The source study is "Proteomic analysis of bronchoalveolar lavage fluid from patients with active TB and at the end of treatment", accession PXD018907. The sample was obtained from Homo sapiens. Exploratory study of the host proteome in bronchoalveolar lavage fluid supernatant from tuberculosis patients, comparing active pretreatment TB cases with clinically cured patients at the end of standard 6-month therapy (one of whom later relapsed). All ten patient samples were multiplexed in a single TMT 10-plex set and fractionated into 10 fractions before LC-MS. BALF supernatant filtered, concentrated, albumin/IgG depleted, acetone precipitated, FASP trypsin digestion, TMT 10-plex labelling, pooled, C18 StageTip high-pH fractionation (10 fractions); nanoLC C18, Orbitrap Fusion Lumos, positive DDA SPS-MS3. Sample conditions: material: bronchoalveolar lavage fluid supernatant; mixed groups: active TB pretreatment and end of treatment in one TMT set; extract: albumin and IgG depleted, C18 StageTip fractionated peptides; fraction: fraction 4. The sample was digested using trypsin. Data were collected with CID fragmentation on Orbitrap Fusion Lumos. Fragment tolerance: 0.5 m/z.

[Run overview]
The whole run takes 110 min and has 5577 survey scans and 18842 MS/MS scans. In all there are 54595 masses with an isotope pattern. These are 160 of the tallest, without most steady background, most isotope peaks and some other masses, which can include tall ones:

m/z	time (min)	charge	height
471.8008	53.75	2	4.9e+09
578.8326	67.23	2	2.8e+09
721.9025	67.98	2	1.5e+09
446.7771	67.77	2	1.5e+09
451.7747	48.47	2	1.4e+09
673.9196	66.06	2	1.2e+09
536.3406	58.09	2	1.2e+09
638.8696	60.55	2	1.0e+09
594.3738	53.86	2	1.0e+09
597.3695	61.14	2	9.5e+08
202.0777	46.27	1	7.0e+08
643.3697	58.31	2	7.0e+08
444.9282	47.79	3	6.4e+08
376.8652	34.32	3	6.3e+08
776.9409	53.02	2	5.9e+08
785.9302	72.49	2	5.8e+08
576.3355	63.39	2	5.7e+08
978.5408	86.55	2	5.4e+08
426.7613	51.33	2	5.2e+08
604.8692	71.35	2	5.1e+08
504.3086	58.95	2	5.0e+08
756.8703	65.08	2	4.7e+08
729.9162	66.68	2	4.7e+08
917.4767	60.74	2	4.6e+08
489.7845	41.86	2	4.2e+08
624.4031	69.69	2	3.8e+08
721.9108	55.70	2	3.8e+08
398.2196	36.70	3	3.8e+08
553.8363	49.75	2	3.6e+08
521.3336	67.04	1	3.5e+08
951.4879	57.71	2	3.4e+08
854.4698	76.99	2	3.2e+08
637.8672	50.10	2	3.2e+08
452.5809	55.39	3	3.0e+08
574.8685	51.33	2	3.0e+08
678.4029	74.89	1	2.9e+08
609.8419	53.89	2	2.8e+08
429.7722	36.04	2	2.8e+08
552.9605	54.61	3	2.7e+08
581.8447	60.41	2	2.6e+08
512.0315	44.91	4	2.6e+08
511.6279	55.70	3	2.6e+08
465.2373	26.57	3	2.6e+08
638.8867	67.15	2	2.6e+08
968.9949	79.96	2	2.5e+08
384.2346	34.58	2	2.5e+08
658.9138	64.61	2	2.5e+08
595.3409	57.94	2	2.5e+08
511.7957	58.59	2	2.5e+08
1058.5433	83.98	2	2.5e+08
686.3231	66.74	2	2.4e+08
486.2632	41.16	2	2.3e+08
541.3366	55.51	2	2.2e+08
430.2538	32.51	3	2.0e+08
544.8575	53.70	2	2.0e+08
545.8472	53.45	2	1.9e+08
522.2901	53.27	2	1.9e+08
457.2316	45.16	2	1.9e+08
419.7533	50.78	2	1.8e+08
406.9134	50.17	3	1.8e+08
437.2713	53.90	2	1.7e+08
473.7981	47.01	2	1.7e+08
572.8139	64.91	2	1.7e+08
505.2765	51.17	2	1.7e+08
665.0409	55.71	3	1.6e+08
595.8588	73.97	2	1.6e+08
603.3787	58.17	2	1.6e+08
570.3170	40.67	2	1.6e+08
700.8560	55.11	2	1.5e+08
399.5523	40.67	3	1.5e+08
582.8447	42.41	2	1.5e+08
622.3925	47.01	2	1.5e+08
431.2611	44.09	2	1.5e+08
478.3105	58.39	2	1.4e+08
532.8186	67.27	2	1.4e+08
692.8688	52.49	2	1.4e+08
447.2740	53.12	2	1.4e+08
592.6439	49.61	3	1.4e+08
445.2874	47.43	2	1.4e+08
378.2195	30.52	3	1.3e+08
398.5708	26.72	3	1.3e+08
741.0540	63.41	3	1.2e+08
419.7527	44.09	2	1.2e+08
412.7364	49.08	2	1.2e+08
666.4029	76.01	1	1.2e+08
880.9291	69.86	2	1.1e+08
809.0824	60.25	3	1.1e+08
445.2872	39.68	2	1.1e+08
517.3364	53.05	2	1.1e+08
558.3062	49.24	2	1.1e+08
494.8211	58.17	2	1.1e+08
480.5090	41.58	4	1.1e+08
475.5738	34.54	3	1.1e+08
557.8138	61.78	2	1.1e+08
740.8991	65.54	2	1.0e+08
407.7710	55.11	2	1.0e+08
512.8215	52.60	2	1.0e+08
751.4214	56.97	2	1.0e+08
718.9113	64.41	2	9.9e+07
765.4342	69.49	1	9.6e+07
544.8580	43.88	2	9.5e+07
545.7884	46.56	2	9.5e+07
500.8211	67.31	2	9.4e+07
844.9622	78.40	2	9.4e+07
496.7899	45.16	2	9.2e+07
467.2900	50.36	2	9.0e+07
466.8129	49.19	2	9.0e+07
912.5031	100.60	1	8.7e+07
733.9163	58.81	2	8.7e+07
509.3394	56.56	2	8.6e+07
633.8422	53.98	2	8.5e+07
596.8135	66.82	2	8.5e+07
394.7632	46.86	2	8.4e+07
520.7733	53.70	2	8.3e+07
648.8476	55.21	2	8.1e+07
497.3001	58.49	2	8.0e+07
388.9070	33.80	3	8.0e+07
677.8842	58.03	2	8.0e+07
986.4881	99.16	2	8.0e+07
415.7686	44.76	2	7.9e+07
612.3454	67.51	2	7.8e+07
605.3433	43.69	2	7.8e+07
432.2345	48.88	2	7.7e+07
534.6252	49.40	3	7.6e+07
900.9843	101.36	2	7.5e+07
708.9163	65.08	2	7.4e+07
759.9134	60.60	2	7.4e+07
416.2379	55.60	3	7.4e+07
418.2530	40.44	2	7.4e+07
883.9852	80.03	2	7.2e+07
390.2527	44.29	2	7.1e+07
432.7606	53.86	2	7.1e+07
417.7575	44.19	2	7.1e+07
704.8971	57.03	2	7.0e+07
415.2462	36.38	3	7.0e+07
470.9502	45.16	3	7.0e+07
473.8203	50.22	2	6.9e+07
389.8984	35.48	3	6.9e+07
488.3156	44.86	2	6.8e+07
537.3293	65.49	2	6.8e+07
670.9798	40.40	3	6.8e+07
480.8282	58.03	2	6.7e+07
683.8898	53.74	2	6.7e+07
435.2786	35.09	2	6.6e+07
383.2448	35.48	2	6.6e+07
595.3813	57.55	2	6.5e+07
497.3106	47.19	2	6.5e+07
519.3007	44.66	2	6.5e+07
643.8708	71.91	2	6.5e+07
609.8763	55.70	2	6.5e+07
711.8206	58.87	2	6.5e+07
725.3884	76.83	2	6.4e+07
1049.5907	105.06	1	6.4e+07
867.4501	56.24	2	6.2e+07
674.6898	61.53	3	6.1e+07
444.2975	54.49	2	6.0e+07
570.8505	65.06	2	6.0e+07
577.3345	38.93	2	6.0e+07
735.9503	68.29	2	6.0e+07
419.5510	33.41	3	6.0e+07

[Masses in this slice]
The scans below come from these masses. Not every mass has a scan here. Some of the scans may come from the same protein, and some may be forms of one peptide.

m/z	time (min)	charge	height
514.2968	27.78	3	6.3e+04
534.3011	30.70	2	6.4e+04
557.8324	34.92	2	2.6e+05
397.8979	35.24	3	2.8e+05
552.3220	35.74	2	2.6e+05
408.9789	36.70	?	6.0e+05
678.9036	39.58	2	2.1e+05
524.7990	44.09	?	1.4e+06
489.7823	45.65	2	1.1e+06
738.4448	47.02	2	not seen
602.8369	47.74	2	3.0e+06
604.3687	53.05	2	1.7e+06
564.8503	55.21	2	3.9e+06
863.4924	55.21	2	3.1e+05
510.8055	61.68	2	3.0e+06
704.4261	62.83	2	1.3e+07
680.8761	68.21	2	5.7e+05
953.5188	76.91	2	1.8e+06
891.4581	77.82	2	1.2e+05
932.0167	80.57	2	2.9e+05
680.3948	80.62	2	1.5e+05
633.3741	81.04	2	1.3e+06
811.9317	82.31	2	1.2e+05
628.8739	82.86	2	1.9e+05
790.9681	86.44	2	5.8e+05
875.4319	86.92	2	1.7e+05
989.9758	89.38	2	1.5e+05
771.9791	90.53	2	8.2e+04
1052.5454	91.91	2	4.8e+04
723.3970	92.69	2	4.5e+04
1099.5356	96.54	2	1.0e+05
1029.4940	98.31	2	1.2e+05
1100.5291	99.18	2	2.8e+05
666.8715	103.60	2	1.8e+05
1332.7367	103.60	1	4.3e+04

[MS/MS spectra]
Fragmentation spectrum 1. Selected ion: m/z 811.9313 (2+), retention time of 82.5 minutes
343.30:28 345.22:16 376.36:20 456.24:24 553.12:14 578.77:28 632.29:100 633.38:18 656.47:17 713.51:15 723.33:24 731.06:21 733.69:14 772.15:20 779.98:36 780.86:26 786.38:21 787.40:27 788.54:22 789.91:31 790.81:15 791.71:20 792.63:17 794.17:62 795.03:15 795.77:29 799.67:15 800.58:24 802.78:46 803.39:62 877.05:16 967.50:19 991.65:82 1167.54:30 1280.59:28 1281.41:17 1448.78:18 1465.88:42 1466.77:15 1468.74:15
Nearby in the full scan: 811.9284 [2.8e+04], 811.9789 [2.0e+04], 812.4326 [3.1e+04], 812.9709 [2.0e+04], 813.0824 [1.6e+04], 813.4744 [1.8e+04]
Labelled peaks: 343.30 is b1; 632.29 is y5; 633.38 is y5 isotope; 656.47 is b4; 713.51 is b5; 803.39 is prec-H2O++; 967.50 is y8; 991.65 is b7; 1167.54 is y10; 1280.59 is y11; 1281.41 is y11 isotope; 1448.78 is b11
Match: [TMT6plex]-LISLGYDVENDR
Reliability: 99%
Lower-ranked matches: none
Protein: Alpha-actinin-4 (ACTN4, O43707)

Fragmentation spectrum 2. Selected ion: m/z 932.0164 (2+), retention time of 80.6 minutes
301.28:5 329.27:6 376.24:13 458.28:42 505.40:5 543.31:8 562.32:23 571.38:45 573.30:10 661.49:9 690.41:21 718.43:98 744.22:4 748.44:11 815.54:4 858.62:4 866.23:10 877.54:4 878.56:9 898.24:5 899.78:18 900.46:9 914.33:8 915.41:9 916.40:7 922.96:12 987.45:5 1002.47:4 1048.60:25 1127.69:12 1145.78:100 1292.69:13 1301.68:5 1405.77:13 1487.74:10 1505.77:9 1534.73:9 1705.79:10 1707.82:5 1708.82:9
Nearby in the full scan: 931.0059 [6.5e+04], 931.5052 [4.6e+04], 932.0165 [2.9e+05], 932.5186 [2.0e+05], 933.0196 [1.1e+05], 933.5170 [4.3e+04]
Labelled peaks: 301.28 is a1; 329.27 is b1; 376.24 is y1; 458.28 is b2; 505.40 is y2; 543.31 is a3; 562.32 is y3; 571.38 is b3; 573.30 is y9++; 661.49 is y4; 690.41 is a4; 718.43 is b4; 748.44 is y5; 815.54 is b5; 858.62 is y6-H2O; 922.96 is prec-H2O++; 987.45 is b7; 1048.60 is y8; 1127.69 is y9-H2O; 1145.78 is y9; 1292.69 is y10; 1301.68 is b10; 1405.77 is y11; 1487.74 is b12; 1534.73 is y12
Match: [TMT6plex]-VELFPN[Deamidated]GQSVGEK[TMT6plex]
Reliability: 95%
Lower-ranked matches: none
Protein: Pulmonary surfactant-associated protein D (SFTPD, P35247)

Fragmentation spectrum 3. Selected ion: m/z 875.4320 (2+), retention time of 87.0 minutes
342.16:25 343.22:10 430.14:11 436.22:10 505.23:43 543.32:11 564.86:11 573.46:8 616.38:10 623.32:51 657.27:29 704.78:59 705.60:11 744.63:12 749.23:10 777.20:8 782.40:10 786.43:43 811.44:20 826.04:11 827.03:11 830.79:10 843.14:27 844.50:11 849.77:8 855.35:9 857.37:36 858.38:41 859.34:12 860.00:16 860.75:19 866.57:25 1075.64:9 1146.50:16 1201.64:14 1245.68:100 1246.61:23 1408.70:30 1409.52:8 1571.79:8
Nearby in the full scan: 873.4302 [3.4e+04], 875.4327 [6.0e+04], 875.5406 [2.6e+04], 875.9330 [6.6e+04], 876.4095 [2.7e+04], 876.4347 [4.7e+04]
Labelled peaks: 342.16 is y2; 430.14 is b2; 505.23 is y3; 616.38 is b4; 657.27 is y5-H2O; 866.57 is prec-H2O++; 1075.64 is b9; 1146.50 is b10; 1245.68 is b11; 1246.61 is b11 isotope; 1408.70 is b12; 1409.52 is b12 isotope; 1571.79 is b13
Match: [TMT6plex]-LSSVTAADTAVYYC[Carbamidomethyl]
Reliability: 99%
Lower-ranked matches: none
Protein: Immunoglobulin heavy variable 4-34 (IGHV4-34, P06331) (or a close relative)

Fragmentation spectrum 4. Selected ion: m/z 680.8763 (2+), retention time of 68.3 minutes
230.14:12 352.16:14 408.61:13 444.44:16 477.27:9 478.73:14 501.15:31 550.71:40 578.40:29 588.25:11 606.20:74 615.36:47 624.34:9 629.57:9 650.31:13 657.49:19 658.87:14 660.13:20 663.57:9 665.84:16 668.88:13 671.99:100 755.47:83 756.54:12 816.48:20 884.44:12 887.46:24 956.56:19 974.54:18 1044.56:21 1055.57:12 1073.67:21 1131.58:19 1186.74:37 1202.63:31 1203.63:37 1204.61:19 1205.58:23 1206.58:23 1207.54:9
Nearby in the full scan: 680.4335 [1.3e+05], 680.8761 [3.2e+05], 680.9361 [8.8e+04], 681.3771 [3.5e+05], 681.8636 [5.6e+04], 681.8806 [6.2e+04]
Labelled peaks: 477.27 is b2; 578.40 is a3; 588.25 is b3-H2O; 606.20 is b3; 671.99 is prec-H2O++; 755.47 is y7; 756.54 is y7 isotope; 816.48 is b5; 884.44 is y8; 887.46 is b6; 956.56 is b7-H2O; 974.54 is b7; 1044.56 is y9; 1055.57 is b8-H2O; 1073.67 is b8; 1186.74 is b9
Match: [TMT6plex]-SC[Carbamidomethyl]EPLASVLR
Reliability: 99%
Lower-ranked matches: none
Protein: Ribonuclease inhibitor (RNH1, P13489)

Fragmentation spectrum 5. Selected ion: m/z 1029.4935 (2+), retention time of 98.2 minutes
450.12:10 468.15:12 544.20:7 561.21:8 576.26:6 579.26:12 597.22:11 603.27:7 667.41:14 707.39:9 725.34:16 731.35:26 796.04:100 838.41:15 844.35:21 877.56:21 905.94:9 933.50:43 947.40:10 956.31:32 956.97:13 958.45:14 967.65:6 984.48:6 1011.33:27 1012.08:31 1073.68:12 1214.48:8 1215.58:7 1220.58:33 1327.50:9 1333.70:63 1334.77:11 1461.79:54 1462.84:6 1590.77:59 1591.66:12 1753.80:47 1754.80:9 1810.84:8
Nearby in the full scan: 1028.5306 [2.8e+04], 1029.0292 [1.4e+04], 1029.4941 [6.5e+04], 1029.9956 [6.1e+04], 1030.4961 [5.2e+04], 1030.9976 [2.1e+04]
Labelled peaks: 450.12 is y4-H2O; 468.15 is y4; 579.26 is y5-H2O; 597.22 is y5; 603.27 is b4; 725.34 is y6; 731.35 is b5; 838.41 is y7; 844.35 is b6; 958.45 is b7; 1073.68 is b8; 1214.48 is y10; 1215.58 is y10 isotope; 1220.58 is b9; 1327.50 is y11; 1333.70 is b10; 1334.77 is b10 isotope; 1461.79 is b11; 1462.84 is b11 isotope; 1590.77 is b12; 1591.66 is b12 isotope; 1753.80 is b13; 1754.80 is b13 isotope; 1810.84 is b14
Match: [TMT6plex]-AAC[Carbamidomethyl]AQLNDFLQEYGTQ
Reliability: 99%
Lower-ranked matches: none
Protein: Complement C4-A (C4A, P0C0L4) (or a close relative)

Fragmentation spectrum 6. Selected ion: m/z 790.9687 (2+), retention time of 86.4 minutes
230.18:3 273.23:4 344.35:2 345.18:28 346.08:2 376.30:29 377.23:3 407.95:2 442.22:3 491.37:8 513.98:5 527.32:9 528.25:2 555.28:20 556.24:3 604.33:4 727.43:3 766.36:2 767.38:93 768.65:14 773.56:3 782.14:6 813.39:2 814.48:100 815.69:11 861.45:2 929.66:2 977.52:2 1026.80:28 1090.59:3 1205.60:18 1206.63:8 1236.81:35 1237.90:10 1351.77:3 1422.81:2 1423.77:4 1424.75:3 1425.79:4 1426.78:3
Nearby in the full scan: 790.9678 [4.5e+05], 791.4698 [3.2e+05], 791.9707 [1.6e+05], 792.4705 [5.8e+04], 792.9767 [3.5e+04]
Labelled peaks: 345.18 is b1; 376.30 is y1; 377.23 is y1 isotope; 407.95 is y5++; 442.22 is b2; 491.37 is y2; 513.98 is y7++; 527.32 is a3; 555.28 is b3; 556.24 is b3 isotope; 604.33 is y3; 767.38 is b5; 782.14 is prec-H2O++; 814.48 is y5; 929.66 is y6; 977.52 is b7; 1090.59 is b8; 1205.60 is b9; 1206.63 is b9 isotope; 1236.81 is y9; 1237.90 is y9 isotope
Match: [TMT6plex]-DPLPDPLLDK[TMT6plex]
Reliability: 99%
Lower-ranked matches: none
Protein: Pulmonary surfactant-associated protein B (SFTPB, P07988)

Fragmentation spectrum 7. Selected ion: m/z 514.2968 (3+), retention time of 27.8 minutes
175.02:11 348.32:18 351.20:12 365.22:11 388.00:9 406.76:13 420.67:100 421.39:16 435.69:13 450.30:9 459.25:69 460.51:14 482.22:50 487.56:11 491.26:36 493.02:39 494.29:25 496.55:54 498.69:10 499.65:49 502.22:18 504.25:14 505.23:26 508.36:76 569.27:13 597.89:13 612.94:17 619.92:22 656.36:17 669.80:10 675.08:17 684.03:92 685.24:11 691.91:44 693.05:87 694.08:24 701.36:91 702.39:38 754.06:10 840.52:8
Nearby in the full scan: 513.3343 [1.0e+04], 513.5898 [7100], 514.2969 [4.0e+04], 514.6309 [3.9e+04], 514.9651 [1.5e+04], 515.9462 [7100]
Labelled peaks: 175.02 is y1; 351.20 is y6++; 420.67 is b6++; 459.25 is b3; 491.26 is y4; 493.02 is y8++; 508.36 is prec-H2O+++; 569.27 is b9++; 612.94 is y11++; 619.92 is b10++; 656.36 is a5; 675.08 is b11-H2O++; 684.03 is b11++; 701.36 is y6; 702.39 is y6 isotope; 840.52 is b6
Match: [TMT6plex]-SAAPQRPISTQR
Reliability: 99%
Lower-ranked matches: none
Protein: Microtubule-associated protein RP/EB family member 1 (MAPRE1, Q15691)

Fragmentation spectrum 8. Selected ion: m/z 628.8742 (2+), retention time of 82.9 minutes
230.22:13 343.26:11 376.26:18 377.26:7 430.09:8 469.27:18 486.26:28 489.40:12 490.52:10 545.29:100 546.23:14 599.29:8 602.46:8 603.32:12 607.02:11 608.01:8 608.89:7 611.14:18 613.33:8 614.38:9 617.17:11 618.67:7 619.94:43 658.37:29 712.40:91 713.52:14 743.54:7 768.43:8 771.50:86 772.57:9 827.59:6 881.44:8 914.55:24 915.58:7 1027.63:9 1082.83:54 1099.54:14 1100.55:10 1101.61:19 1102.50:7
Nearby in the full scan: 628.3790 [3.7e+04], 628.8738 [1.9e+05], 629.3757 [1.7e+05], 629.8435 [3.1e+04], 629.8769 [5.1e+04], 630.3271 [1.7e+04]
Labelled peaks: 343.26 is b1; 469.27 is y4-NH3; 486.26 is y4; 545.29 is b3; 546.23 is b3 isotope; 599.29 is y5; 619.94 is prec-H2O++; 658.37 is b4; 712.40 is y6; 713.52 is y6 isotope; 743.54 is a5; 771.50 is b5; 772.57 is b5 isotope; 827.59 is y7; 914.55 is y8; 915.58 is y8 isotope
Match: [TMT6plex]-LSDLIPVDR
Reliability: 99%
Lower-ranked matches: none
Protein: Polypeptide N-acetylgalactosaminyltransferase 5 (GALNT5, Q7Z7M9)

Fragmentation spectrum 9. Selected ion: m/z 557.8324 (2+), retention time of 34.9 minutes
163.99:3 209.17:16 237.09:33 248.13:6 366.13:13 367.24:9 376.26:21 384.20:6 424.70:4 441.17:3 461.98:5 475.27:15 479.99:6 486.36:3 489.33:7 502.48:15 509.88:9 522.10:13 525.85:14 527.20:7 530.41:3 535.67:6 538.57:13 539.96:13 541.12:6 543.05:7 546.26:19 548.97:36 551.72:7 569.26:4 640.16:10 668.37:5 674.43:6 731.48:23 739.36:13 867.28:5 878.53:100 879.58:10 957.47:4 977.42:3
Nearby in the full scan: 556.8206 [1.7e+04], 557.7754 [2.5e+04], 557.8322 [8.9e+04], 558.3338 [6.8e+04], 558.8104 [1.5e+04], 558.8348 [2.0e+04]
Labelled peaks: 209.17 is a2; 237.09 is b2; 366.13 is b3-H2O; 376.26 is y1; 384.20 is b3; 441.17 is b4; 475.27 is y2; 489.33 is y7++; 546.26 is y3; 548.97 is prec-H2O++; 569.26 is b5; 640.16 is b6; 674.43 is y4; 731.48 is y5; 739.36 is b7; 878.53 is y6; 879.58 is y6 isotope
Match: HVFGQAVK[TMT6plex]
Reliability: 99%
Lower-ranked matches: none
Protein: Coronin-1C (CORO1C, Q9ULV4)

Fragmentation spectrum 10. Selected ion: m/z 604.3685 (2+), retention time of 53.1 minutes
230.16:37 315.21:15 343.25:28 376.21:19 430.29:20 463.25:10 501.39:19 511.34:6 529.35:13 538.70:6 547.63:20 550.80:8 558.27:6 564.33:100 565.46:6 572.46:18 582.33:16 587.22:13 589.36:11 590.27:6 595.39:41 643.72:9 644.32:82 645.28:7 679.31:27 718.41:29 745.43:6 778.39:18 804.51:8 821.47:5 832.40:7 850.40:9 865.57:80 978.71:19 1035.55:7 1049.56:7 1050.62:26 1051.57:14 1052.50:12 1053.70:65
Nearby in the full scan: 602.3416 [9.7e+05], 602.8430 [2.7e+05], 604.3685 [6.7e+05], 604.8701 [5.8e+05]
Labelled peaks: 315.21 is a1; 343.25 is b1; 376.21 is y1; 430.29 is b2; 463.25 is y2; 501.39 is a3; 511.34 is b3-H2O; 529.35 is b3; 564.33 is y3; 565.46 is y3 isotope; 595.39 is prec-H2O++; 644.32 is b4; 645.28 is b4 isotope; 679.31 is y4; 745.43 is b5; 778.39 is y5; 832.40 is b6; 865.57 is y6
Match: [TMT6plex]-ISVDTSK[TMT6plex]
Reliability: 99%
Lower-ranked matches: none
Protein: Immunoglobulin heavy variable 4-34 (IGHV4-34, P06331) (or a close relative)

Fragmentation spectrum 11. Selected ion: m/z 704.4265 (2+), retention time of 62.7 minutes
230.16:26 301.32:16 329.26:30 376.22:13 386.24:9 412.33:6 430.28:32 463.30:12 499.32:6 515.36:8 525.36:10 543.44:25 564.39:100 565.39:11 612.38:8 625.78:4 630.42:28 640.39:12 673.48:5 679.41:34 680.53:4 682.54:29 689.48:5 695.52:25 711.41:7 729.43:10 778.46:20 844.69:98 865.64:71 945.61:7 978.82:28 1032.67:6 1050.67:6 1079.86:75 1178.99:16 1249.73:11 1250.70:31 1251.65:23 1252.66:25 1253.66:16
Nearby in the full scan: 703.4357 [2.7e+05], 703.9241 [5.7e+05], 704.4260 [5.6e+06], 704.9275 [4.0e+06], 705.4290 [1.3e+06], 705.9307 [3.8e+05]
Against scan 10, the neutral mass is about 200.12 Da heavier. Shared peaks include scan 10's y1, y2, y3, y4, y5 and y6. Moved by the same mass: that scan's b1 to 543.44 (b3 here), b2 to 630.42 (b4 here), b3 to 729.43 (b5 here), b4 to 844.69 (b6 here), b5 to 945.61 (b7 here).
Labelled peaks: 301.32 is a1; 329.26 is b1; 376.22 is y1; 412.33 is b2-H2O; 430.28 is b2; 463.30 is y2; 515.36 is a3; 525.36 is b3-H2O; 543.44 is b3; 564.39 is y3; 565.39 is y3 isotope; 612.38 is b4-H2O; 630.42 is b4; 679.41 is y4; 680.53 is y4 isotope; 695.52 is prec-H2O++; 711.41 is b5-H2O; 729.43 is b5; 778.46 is y5; 844.69 is b6; 865.64 is y6; 945.61 is b7; 1032.67 is b8; 1079.86 is y8
Match: [TMT6plex]-VTISVDTSK[TMT6plex]
Reliability: 99%
Lower-ranked matches: none
Protein: Immunoglobulin heavy variable 4-34 (IGHV4-34, P06331) (or a close relative)

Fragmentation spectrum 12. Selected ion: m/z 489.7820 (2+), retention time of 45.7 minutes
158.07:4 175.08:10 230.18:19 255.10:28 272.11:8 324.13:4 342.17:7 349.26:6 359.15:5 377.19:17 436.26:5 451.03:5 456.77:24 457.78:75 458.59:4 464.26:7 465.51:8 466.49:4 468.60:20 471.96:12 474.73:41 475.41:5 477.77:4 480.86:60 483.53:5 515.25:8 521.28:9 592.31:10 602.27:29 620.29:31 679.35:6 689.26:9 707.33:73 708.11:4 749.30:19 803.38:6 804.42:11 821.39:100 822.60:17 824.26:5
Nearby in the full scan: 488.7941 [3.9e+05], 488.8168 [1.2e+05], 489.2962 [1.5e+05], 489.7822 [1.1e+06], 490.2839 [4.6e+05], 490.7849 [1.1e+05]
Labelled peaks: 158.07 is y1-NH3; 175.08 is y1; 255.10 is y2-NH3; 272.11 is y2; 342.17 is y3-NH3; 359.15 is y3; 436.26 is a2; 464.26 is b2; 480.86 is prec-H2O++; 515.25 is y5; 521.28 is b3; 592.31 is a4; 602.27 is b4-H2O; 620.29 is b4; 679.35 is a5; 689.26 is b5-H2O; 707.33 is b5; 804.42 is b6
Match: [TMT6plex]-YAGVSPR
Reliability: 98%
Lower-ranked matches: none
Protein: A disintegrin and metalloproteinase with thrombospondin motifs 8 (ADAMTS8, Q9UP79)

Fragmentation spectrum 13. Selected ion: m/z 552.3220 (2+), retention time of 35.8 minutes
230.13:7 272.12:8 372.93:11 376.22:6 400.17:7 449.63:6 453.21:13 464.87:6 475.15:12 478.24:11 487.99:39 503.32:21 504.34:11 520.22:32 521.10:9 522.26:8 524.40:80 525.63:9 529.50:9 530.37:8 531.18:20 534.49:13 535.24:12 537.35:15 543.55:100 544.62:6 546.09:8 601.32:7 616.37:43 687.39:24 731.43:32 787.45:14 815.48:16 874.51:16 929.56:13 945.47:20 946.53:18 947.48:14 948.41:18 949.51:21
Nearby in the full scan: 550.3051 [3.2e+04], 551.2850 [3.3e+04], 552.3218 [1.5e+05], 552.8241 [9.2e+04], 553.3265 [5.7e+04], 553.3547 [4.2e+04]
Labelled peaks: 272.12 is y2-NH3; 376.22 is a2; 400.17 is y3-NH3; 503.32 is b3; 543.55 is prec-H2O++; 601.32 is y5; 616.37 is b4; 687.39 is b5; 787.45 is y7; 815.48 is b6; 929.56 is b7
Match: [TMT6plex]-SSVLAQNR
Reliability: 99%
Lower-ranked matches: none
Protein: Ribonuclease inhibitor (RNH1, P13489)

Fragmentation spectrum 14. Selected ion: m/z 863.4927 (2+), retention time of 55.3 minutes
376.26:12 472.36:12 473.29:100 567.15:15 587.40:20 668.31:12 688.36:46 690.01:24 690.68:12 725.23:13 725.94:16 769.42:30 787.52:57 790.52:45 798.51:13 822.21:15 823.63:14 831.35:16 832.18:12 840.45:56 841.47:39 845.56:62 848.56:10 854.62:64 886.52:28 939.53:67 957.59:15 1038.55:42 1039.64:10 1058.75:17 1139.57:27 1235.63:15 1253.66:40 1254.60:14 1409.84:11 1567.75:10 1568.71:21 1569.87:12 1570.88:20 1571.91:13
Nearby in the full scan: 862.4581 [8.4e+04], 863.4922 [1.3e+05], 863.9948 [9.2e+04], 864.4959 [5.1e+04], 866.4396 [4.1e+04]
Labelled peaks: 376.26 is y1; 473.29 is y2; 567.15 is b3; 587.40 is y3; 668.31 is b4; 688.36 is y4; 769.42 is b5; 787.52 is y5; 840.45 is b6; 841.47 is b6 isotope; 854.62 is prec-H2O++; 886.52 is y6; 939.53 is b7; 957.59 is y7; 1038.55 is b8; 1039.64 is b8 isotope; 1058.75 is y8; 1139.57 is b9; 1235.63 is b10-H2O; 1253.66 is b10; 1254.60 is b10 isotope; 1409.84 is y11
Match: [TMT6plex]-SYSTTAVVTNPK[TMT6plex]
Reliability: 99%
Lower-ranked matches: none
Protein: Transthyretin (TTR, P02766)

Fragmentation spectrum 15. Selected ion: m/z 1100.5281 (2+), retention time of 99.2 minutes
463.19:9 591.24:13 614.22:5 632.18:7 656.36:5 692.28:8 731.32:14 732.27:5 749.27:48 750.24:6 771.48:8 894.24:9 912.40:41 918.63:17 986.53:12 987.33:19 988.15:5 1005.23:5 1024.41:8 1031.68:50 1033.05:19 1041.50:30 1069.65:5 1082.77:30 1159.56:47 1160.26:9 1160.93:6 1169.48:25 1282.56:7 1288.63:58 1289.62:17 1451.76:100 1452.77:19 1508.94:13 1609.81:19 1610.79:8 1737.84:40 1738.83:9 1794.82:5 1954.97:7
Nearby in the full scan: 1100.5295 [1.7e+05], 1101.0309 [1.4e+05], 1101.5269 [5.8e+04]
Labelled peaks: 463.19 is y4; 591.24 is y5; 656.36 is b4; 692.28 is y6; 731.32 is y7-H2O; 749.27 is y7; 750.24 is y7 isotope; 771.48 is b5; 912.40 is y8; 918.63 is b6; 1024.41 is y9-NH3; 1031.68 is b7; 1041.50 is y9; 1159.56 is b8; 1169.48 is y10; 1282.56 is y11; 1288.63 is b9; 1289.62 is b9 isotope; 1451.76 is b10; 1452.77 is b10 isotope; 1508.94 is b11; 1609.81 is b12; 1610.79 is b12 isotope; 1737.84 is b13; 1738.83 is b13 isotope; 1794.82 is b14; 1954.97 is b15
Match: [TMT6plex]-AQLNDFLQEYGTQGC[Carbamidomethyl]QV
Reliability: 99%
Lower-ranked matches: none
Protein: Complement C4-A (C4A, P0C0L4) (or a close relative)

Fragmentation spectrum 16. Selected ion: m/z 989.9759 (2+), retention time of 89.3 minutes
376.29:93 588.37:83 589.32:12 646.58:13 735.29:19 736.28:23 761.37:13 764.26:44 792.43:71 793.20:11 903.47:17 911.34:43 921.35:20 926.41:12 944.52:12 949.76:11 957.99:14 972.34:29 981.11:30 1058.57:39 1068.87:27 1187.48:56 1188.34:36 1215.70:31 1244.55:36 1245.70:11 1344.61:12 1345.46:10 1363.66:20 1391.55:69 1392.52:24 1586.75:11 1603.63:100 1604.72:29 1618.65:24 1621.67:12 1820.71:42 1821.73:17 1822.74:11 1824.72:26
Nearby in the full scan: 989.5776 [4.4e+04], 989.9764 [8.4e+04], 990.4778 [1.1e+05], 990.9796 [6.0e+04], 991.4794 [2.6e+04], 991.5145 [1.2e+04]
Labelled peaks: 376.29 is y1; 588.37 is y3; 589.32 is y3 isotope; 735.29 is y4; 736.28 is a4; 764.26 is b4; 792.43 is y5; 903.47 is y6-H2O; 911.34 is b5; 921.35 is y6; 981.11 is prec-H2O++; 1058.57 is b6; 1187.48 is b7; 1188.34 is b7 isotope; 1215.70 is y8; 1244.55 is b8; 1245.70 is b8 isotope; 1344.61 is y9; 1345.46 is y9 isotope; 1391.55 is b9; 1392.52 is b9 isotope; 1603.63 is b11; 1604.72 is b11 isotope; 1618.65 is y11
Match: [TMT6plex]-MC[Carbamidomethyl]NEFFEGFPDK[TMT6plex]
Reliability: 99%
Lower-ranked matches: none
Protein: Protein S100-A4 (S100A4, P26447)

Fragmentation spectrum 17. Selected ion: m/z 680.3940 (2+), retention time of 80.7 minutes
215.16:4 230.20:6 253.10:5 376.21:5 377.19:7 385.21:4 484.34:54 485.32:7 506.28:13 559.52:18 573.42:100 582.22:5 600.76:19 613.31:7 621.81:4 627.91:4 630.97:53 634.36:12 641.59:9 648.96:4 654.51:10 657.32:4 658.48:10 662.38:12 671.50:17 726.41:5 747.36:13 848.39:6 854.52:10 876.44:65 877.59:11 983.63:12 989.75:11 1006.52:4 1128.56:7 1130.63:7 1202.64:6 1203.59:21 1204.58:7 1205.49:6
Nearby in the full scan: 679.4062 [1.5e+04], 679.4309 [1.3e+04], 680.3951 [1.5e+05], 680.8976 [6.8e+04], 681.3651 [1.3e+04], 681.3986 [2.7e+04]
Labelled peaks: 215.16 is y2; 377.19 is b1; 484.34 is y4; 485.32 is y4 isotope; 506.28 is b2; 573.42 is b7++; 613.31 is y5; 634.36 is b3; 671.50 is prec-H2O++; 726.41 is y6; 747.36 is b4; 848.39 is a5; 854.52 is y7; 876.44 is b5; 877.59 is b5 isotope; 983.63 is y8; 989.75 is b6; 1128.56 is b7-NH3
Match: [TMT6plex]-FEQLELRPV
Reliability: 99%
Lower-ranked matches: none
Protein: Complement C4-A (C4A, P0C0L4) (or a close relative)

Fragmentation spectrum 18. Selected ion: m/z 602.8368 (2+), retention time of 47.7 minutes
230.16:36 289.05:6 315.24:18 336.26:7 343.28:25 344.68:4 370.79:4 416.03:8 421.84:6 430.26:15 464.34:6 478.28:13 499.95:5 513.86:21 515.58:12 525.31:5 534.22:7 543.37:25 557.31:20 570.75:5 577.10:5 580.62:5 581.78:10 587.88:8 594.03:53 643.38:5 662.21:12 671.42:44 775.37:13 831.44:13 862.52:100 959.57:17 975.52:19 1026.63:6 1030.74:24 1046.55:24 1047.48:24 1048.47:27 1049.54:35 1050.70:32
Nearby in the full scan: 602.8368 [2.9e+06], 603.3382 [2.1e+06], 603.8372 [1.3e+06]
Labelled peaks: 315.24 is a1; 343.28 is b1; 430.26 is b2; 525.31 is b3-H2O; 534.22 is y4; 543.37 is b3; 594.03 is prec-H2O++; 643.38 is a4; 662.21 is y5; 671.42 is b4; 775.37 is y6; 831.44 is b5; 862.52 is y7; 959.57 is b6
Match: [TMT6plex]-ISLQC[Carbamidomethyl]QAR
Reliability: 99%
Lower-ranked matches: none
Protein: V-set and immunoglobulin domain-containing protein 4 (VSIG4, Q9Y279)

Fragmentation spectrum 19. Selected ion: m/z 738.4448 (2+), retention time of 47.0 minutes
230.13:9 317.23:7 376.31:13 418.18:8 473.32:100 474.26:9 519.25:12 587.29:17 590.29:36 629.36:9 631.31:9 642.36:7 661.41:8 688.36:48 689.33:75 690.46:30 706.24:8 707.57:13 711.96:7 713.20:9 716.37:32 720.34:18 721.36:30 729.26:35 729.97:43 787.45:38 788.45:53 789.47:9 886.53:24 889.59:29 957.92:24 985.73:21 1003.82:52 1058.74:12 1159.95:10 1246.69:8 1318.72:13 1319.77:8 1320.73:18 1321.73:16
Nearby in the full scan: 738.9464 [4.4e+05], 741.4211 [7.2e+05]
Relative to scan 14, this peptide measures about 250.10 Da lighter. Shared peaks include scan 14's y1, y2, y3, y4, y5, y6 and y8. Shifted by that mass: scan 14's b3 to 317.23 (b1 here), b4 to 418.18 (b2 here), b5 to 519.25 (b3 here), b6 to 590.29 (b4 here), b7 to 689.33 (b5 here).
Labelled peaks: 317.23 is b1; 376.31 is y1; 418.18 is b2; 473.32 is y2; 474.26 is y2 isotope; 519.25 is b3; 587.29 is y3; 590.29 is b4; 661.41 is a5; 688.36 is y4; 689.33 is b5; 690.46 is b5 isotope; 729.26 is prec-H2O++; 787.45 is y5; 788.45 is b6; 789.47 is b6 isotope; 886.53 is y6; 889.59 is b7; 1058.74 is y8
Match: [TMT6plex]-STTAVVTNPK[TMT6plex]
Reliability: 99%
Lower-ranked matches: none
Protein: Transthyretin (TTR, P02766)

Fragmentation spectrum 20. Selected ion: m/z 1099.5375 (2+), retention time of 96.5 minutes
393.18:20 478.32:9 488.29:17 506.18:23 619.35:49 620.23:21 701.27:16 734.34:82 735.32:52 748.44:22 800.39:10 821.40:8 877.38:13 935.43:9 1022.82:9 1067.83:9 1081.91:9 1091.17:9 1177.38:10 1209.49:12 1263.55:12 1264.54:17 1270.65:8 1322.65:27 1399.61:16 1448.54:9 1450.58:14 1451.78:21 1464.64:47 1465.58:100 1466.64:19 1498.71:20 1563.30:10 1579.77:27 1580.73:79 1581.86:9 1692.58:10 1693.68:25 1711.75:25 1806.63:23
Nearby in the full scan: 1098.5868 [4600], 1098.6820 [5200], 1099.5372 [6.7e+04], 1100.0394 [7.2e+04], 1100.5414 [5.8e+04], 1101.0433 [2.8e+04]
Labelled peaks: 393.18 is b1; 478.32 is a2; 488.29 is y4 or b2-H2O; 506.18 is b2; 619.35 is y5 or b3; 734.34 is b4; 748.44 is y6; 821.40 is b5; 877.38 is y7; 935.43 is b6; 1022.82 is b7; 1263.55 is y10; 1450.58 is b10; 1464.64 is y12; 1579.77 is b11 or y13; 1692.58 is y14; 1693.68 is b12-NH3
Match: [TMT6plex]-YLLDSNSWIEEMPSER
Reliability: 99%
Lower-ranked matches: none
Protein: Complement C4-A (C4A, P0C0L4) (or a close relative)

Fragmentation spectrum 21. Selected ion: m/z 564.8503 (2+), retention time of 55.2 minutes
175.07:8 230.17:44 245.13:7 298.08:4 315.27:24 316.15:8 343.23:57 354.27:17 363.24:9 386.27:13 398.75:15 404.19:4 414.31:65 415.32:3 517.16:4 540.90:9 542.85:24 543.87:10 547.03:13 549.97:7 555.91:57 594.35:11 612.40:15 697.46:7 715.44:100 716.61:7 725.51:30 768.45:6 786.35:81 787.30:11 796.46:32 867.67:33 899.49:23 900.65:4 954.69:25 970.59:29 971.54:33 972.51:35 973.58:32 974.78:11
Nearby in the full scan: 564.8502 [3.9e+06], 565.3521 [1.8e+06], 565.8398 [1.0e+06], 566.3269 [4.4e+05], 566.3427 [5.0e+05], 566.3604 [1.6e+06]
Labelled peaks: 175.07 is y1; 245.13 is y2-NH3; 315.27 is a1; 343.23 is b1; 386.27 is a2; 404.19 is y4; 414.31 is b2; 415.32 is b2 isotope; 555.91 is prec-H2O++; 594.35 is b4-H2O; 612.40 is b4; 715.44 is y7; 716.61 is y7 isotope; 725.51 is b5; 768.45 is y8-H2O; 786.35 is y8; 787.30 is y8 isotope; 796.46 is b6; 867.67 is b7; 954.69 is b8
Match: [TMT6plex]-LAPTLAASR
Reliability: 99%
Lower-ranked matches: none
Protein: Complement C4-A (C4A, P0C0L4) (or a close relative)

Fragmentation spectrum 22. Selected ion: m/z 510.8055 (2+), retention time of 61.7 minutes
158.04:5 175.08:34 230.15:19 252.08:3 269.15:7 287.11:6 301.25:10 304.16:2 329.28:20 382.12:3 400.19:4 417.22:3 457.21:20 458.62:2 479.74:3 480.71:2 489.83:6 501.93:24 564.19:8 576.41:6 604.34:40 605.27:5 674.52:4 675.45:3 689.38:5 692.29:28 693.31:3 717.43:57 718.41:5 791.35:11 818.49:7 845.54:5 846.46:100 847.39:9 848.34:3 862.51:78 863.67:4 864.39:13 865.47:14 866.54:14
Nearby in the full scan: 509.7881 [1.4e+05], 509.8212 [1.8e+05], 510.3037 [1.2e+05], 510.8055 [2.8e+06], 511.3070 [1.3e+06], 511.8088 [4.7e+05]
Labelled peaks: 158.04 is y1-NH3; 175.08 is y1; 304.16 is y2; 400.19 is y3-NH3; 417.22 is y3; 457.21 is b3; 501.93 is prec-H2O++; 564.19 is y4; 576.41 is a4; 604.34 is b4; 605.27 is b4 isotope; 689.38 is a5; 717.43 is b5; 718.41 is b5 isotope; 818.49 is a6; 846.46 is b6; 847.39 is b6 isotope
Match: [TMT6plex]-GAVFLER
Reliability: 98%
Lower-ranked matches: none
Protein: Complement C2 (C2, P06681)

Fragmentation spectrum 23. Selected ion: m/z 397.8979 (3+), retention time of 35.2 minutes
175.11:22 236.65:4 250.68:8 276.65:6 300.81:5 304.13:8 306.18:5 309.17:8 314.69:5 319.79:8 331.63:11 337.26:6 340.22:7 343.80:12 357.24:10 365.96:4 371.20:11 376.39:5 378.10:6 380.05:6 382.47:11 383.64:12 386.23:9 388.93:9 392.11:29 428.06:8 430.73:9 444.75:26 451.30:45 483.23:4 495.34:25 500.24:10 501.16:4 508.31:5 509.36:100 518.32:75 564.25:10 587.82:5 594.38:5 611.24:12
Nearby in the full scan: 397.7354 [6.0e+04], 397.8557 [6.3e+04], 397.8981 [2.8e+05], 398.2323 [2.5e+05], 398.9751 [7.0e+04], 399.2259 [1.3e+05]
Labelled peaks: 175.11 is y1; 250.68 is b2++; 304.13 is y2; 314.69 is b3++; 371.20 is b4++; 386.23 is b1; 392.11 is prec-H2O+++; 444.75 is b5++; 451.30 is y3; 483.23 is b2-NH3; 500.24 is b2; 501.16 is b2 isotope; 509.36 is b6++; 564.25 is y4
Match: [TMT6plex]-RNQLFER
Reliability: 99%
Lower-ranked matches: none
Protein: Calpain-5 (CAPN5, O15484)

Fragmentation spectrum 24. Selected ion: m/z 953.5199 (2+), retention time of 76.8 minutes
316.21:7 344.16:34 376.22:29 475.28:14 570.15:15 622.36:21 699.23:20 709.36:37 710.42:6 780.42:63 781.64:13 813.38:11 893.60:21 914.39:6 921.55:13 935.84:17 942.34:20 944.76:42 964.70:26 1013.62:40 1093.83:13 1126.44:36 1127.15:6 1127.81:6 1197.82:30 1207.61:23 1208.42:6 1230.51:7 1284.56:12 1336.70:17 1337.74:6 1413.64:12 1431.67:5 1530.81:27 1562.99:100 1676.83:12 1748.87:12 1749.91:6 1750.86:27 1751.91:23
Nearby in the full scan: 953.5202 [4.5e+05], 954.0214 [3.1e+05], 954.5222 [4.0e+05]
Labelled peaks: 316.21 is a1; 344.16 is b1; 376.22 is y1; 475.28 is y2; 570.15 is b3; 622.36 is y3; 699.23 is b4; 709.36 is y4; 710.42 is y4 isotope; 780.42 is y5; 813.38 is b5; 893.60 is y6; 914.39 is a6; 942.34 is b6; 944.76 is prec-H2O++; 964.70 is y7; 1013.62 is b7; 1093.83 is y8; 1126.44 is b8; 1197.82 is b9; 1207.61 is y9; 1208.42 is y9 isotope; 1284.56 is b10; 1336.70 is y10; 1337.74 is y10 isotope; 1413.64 is b11-H2O; 1431.67 is b11; 1530.81 is b12; 1562.99 is y12
Match: [TMT6plex]-NPEENEAIASFVK[TMT6plex]
Reliability: 99%
Lower-ranked matches: none
Protein: Pulmonary surfactant-associated protein A1 (SFTPA1, Q8IWL2) (or a close relative)

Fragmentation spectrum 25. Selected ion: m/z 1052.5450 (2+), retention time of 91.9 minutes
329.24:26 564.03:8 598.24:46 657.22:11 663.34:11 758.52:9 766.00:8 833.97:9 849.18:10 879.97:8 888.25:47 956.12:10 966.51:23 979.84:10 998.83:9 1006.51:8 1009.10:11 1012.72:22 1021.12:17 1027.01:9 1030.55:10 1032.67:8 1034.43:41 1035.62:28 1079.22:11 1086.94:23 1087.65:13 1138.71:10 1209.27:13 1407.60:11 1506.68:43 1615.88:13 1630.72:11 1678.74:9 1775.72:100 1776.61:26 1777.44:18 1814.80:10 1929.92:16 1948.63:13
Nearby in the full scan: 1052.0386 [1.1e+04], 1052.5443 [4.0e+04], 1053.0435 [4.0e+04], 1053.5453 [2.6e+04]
Labelled peaks: 329.24 is b1; 598.24 is b4; 888.25 is y16++; 966.51 is y8; 1079.22 is y9; 1138.71 is b9; 1407.60 is y12; 1506.68 is y13; 1678.74 is y15; 1775.72 is y16; 1776.61 is y16 isotope; 1814.80 is b15; 1929.92 is b16
Match: [TMT6plex]-VPGDVSLQLSTLEMDDR
Reliability: 99%
Lower-ranked matches: none
Protein: V-set and immunoglobulin domain-containing protein 4 (VSIG4, Q9Y279)

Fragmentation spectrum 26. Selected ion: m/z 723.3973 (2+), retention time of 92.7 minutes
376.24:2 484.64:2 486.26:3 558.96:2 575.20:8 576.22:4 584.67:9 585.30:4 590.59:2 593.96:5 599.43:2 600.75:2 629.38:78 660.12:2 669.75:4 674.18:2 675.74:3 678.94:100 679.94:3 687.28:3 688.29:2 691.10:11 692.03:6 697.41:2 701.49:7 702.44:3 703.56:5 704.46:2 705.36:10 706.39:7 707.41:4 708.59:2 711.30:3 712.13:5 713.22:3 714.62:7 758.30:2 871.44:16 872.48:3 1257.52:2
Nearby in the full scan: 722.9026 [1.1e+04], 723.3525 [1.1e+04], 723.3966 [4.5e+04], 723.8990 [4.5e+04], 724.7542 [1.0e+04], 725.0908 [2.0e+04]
Labelled peaks: 575.20 is y6; 576.22 is y6 isotope; 629.38 is b4; 758.30 is b5; 871.44 is b6; 872.48 is b6 isotope; 1257.52 is b10
Match: [TMT6plex]-QASIELPSMAVA
Reliability: 75%
Lower-ranked matches: none
Protein: Lymphocyte-specific protein 1 (LSP1, P33241), if the peptide is right

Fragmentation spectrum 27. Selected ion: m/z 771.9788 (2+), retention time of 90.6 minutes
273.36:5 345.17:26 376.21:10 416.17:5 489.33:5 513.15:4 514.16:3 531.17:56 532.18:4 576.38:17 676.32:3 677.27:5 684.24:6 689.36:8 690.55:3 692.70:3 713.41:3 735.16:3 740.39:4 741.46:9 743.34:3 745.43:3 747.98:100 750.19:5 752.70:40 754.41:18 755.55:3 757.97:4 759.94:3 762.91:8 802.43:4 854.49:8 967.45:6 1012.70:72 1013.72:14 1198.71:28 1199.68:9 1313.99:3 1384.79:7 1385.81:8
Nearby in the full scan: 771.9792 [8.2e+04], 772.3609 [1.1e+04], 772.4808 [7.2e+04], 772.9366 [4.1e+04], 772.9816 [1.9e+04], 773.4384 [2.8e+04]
Labelled peaks: 345.17 is b1; 376.21 is y1; 416.17 is b2; 489.33 is y2; 513.15 is b3-H2O; 531.17 is b3; 532.18 is b3 isotope; 576.38 is y3; 689.36 is y4; 690.55 is y4 isotope; 713.41 is a5; 741.46 is b5; 762.91 is prec-H2O++; 802.43 is y5; 854.49 is b6; 967.45 is b7; 1012.70 is y7; 1013.72 is y7 isotope; 1198.71 is y9; 1199.68 is y9 isotope
Match: [TMT6plex]-N[Deamidated]ADPILISLK[TMT6plex]
Reliability: 99%
Lower-ranked matches: none
Protein: Coronin-1C (CORO1C, Q9ULV4)

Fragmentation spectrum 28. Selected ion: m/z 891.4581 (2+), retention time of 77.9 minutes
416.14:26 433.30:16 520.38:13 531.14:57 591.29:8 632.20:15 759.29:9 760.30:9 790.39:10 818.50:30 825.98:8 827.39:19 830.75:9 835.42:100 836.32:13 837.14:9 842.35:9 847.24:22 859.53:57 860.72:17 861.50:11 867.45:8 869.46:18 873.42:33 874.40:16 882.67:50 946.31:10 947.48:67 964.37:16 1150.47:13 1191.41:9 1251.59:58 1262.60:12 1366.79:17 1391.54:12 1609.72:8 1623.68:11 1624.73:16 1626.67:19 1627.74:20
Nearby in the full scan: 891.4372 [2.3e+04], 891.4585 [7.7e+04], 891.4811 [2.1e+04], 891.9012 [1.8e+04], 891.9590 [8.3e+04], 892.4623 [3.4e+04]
Labelled peaks: 416.14 is b2; 433.30 is y2; 520.38 is y3; 531.14 is b3; 591.29 is y4; 632.20 is b4; 790.39 is a5; 818.50 is b5 or y6-NH3; 835.42 is y6; 836.32 is y6 isotope; 882.67 is prec-H2O++; 947.48 is b6; 964.37 is y7; 1150.47 is y8; 1191.41 is b8; 1251.59 is y9; 1262.60 is b9; 1366.79 is y10
Match: [TMT6plex]-ADDTWEPFASGK[TMT6plex]
Reliability: 99%
Lower-ranked matches: none
Protein: Transthyretin (TTR, P02766)

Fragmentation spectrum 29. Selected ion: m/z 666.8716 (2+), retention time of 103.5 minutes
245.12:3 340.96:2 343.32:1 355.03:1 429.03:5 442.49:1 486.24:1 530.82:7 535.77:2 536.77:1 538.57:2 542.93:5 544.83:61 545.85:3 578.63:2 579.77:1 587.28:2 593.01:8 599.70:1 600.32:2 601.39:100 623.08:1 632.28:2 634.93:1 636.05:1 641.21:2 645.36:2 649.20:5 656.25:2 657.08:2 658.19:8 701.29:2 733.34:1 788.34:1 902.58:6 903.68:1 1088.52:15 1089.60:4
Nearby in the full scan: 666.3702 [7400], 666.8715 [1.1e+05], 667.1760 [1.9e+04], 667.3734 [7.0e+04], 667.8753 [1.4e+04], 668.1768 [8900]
Labelled peaks: 245.12 is y2; 632.28 is y5; 701.29 is b4; 788.34 is b5; 902.58 is b6; 903.68 is b6 isotope; 1088.52 is b7; 1089.60 is b7 isotope
Match: [TMT6plex]-LQETSNWLL
Reliability: 99%
Lower-ranked matches: none
Protein: Complement C4-A (C4A, P0C0L4) (or a close relative)

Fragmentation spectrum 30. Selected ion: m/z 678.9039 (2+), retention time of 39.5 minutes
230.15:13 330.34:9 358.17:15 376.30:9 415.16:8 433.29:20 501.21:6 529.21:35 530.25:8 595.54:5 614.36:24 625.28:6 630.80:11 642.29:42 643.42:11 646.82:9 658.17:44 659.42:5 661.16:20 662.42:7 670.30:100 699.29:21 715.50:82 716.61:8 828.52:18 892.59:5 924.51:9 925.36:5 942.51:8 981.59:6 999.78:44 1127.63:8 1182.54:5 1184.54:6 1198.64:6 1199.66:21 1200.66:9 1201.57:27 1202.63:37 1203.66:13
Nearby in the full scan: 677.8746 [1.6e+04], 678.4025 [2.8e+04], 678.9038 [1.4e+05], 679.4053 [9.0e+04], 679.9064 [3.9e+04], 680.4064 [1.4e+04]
Labelled peaks: 330.34 is a1; 358.17 is b1; 376.30 is y1; 415.16 is b2; 433.29 is y2; 501.21 is a3; 529.21 is b3; 530.25 is b3 isotope; 614.36 is a4; 625.28 is b4-NH3; 642.29 is b4; 643.42 is b4 isotope; 658.17 is y4; 670.30 is prec-H2O++; 699.29 is b5; 715.50 is y5; 716.61 is y5 isotope; 828.52 is y6; 924.51 is b7; 925.36 is b7 isotope; 942.51 is y7; 981.59 is b8; 999.78 is y8
Match: [TMT6plex]-QGNIGPQGK[TMT6plex]
Reliability: 99%
Lower-ranked matches: none
Protein: Pulmonary surfactant-associated protein D (SFTPD, P35247)

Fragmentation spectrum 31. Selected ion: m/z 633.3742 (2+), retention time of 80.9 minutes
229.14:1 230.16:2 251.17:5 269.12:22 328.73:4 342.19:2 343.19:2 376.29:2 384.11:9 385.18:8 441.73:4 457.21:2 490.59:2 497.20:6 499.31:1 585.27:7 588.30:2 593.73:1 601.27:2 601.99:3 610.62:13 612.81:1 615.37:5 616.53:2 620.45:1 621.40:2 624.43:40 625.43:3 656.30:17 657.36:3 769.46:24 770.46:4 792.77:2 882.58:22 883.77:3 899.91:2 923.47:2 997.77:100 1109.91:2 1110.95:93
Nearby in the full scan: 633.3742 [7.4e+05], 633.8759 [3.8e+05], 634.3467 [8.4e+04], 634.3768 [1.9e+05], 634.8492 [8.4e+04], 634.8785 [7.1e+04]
Labelled peaks: 251.17 is y2-H2O; 269.12 is y2; 343.19 is b1; 384.11 is y3; 497.20 is y4; 585.27 is b3; 624.43 is prec-H2O++; 656.30 is b4; 657.36 is b4 isotope; 769.46 is b5; 770.46 is b5 isotope; 882.58 is b6; 883.77 is b6 isotope; 923.47 is y8
Match: [TMT6plex]-LNQALLDLH
Reliability: 99%
Lower-ranked matches: none
Protein: Ferritin light chain (FTL, P02792)

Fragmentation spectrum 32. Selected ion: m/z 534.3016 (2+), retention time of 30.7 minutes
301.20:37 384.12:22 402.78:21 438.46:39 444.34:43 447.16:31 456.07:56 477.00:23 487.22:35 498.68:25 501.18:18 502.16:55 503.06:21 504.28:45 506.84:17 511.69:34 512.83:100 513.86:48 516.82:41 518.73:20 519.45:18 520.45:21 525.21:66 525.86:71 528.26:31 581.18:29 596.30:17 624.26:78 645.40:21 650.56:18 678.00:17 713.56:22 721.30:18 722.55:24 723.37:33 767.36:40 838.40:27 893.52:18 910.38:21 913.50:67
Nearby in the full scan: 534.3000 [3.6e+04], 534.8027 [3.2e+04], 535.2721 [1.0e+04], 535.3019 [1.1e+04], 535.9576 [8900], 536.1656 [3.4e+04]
Labelled peaks: 301.20 is b1; 384.12 is y6++; 444.34 is y4; 447.16 is b6++; 487.22 is b2; 525.21 is prec-H2O++; 581.18 is y5; 596.30 is a3; 624.26 is b3; 721.30 is b4; 767.36 is y6; 893.52 is b6
Match: [TMT6plex]-AWHPTAR
Reliability: 98%
Lower-ranked matches: none
Protein: Coronin-1C (CORO1C, Q9ULV4) (or a close relative)

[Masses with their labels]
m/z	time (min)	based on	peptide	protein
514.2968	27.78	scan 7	[TMT6plex]-SAAPQRPISTQR	MAPRE1
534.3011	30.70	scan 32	[TMT6plex]-AWHPTAR	CORO1C (or a close relative)
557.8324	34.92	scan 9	HVFGQAVK[TMT6plex]	CORO1C
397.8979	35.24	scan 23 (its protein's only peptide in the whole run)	[TMT6plex]-RNQLFER	CAPN5 (rests on one peptide)
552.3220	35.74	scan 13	[TMT6plex]-SSVLAQNR	RNH1
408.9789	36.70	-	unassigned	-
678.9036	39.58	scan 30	[TMT6plex]-QGNIGPQGK[TMT6plex]	SFTPD
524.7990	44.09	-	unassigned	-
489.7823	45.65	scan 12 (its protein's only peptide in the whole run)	[TMT6plex]-YAGVSPR	ADAMTS8 (rests on one peptide)
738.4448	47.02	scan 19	[TMT6plex]-STTAVVTNPK[TMT6plex]	TTR
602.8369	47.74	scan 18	[TMT6plex]-ISLQC[Carbamidomethyl]QAR	VSIG4
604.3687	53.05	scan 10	[TMT6plex]-ISVDTSK[TMT6plex]	IGHV4-34 (or a close relative)
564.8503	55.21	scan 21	[TMT6plex]-LAPTLAASR	C4A (or a close relative)
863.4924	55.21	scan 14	[TMT6plex]-SYSTTAVVTNPK[TMT6plex]	TTR
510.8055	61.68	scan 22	[TMT6plex]-GAVFLER	C2
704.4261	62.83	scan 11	[TMT6plex]-VTISVDTSK[TMT6plex]	IGHV4-34 (or a close relative)
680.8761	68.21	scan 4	[TMT6plex]-SC[Carbamidomethyl]EPLASVLR	RNH1
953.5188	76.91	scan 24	[TMT6plex]-NPEENEAIASFVK[TMT6plex]	SFTPA1 (or a close relative)
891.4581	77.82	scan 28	[TMT6plex]-ADDTWEPFASGK[TMT6plex]	TTR
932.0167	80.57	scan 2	[TMT6plex]-VELFPN[Deamidated]GQSVGEK[TMT6plex]	SFTPD
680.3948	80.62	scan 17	[TMT6plex]-FEQLELRPV	C4A (or a close relative)
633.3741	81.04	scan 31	[TMT6plex]-LNQALLDLH	FTL
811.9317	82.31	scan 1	[TMT6plex]-LISLGYDVENDR	ACTN4
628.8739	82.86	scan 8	[TMT6plex]-LSDLIPVDR	GALNT5
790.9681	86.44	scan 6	[TMT6plex]-DPLPDPLLDK[TMT6plex]	SFTPB
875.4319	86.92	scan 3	[TMT6plex]-LSSVTAADTAVYYC[Carbamidomethyl]	IGHV4-34 (or a close relative)
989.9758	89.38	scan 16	[TMT6plex]-MC[Carbamidomethyl]NEFFEGFPDK[TMT6plex]	S100A4
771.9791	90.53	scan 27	[TMT6plex]-N[Deamidated]ADPILISLK[TMT6plex]	CORO1C
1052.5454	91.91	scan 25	[TMT6plex]-VPGDVSLQLSTLEMDDR	VSIG4
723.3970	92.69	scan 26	[TMT6plex]-QASIELPSMAVA (uncertain)	LSP1, if the peptide is right
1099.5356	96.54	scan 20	[TMT6plex]-YLLDSNSWIEEMPSER	C4A (or a close relative)
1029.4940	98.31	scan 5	[TMT6plex]-AAC[Carbamidomethyl]AQLNDFLQEYGTQ	C4A (or a close relative)
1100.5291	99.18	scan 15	[TMT6plex]-AQLNDFLQEYGTQGC[Carbamidomethyl]QV	C4A (or a close relative)
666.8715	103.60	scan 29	[TMT6plex]-LQETSNWLL	C4A (or a close relative)
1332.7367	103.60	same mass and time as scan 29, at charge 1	[TMT6plex]-LQETSNWLL	C4A (or a close relative)

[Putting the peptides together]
- Scans 2 and 30: 2 peptides of Pulmonary surfactant-associated protein D (SFTPD, P35247). These scans cover residues 126-134 and 251-263 of its 375 residues.
- Scans 3, 10 and 11: 3 peptides of Immunoglobulin heavy variable 4-34 (IGHV4-34, P06331). These scans cover residues 93-101 and 108-121 of its 123 residues. Each could also come from a close relative.
- Scans 4 and 13: 2 peptides of Ribonuclease inhibitor (RNH1, P13489). These scans cover residues 158-167 and 334-341 of its 461 residues.
- Scans 5, 15, 17, 20, 21 and 29: 6 peptides of Complement C4-A (C4A, P0C0L4). These scans cover residues 846-854, 1018-1026, 1100-1108, 1701-1716 and 1725-1744 of its 1744 residues. Each could also come from a close relative.
- Scans 9, 27 and 32: 3 peptides of Coronin-1C (CORO1C, Q9ULV4). These scans cover residues 12-19, 137-143 and 382-391 of its 474 residues. 1 of the peptides could also come from a close relative.
- Scans 14, 19 and 28: 3 peptides of Transthyretin (TTR, P02766). These scans cover residues 57-68 and 135-146 of its 147 residues.
- Scans 18 and 25: 2 peptides of V-set and immunoglobulin domain-containing protein 4 (VSIG4, Q9Y279). These scans cover residues 92-108 and 161-168 of its 399 residues.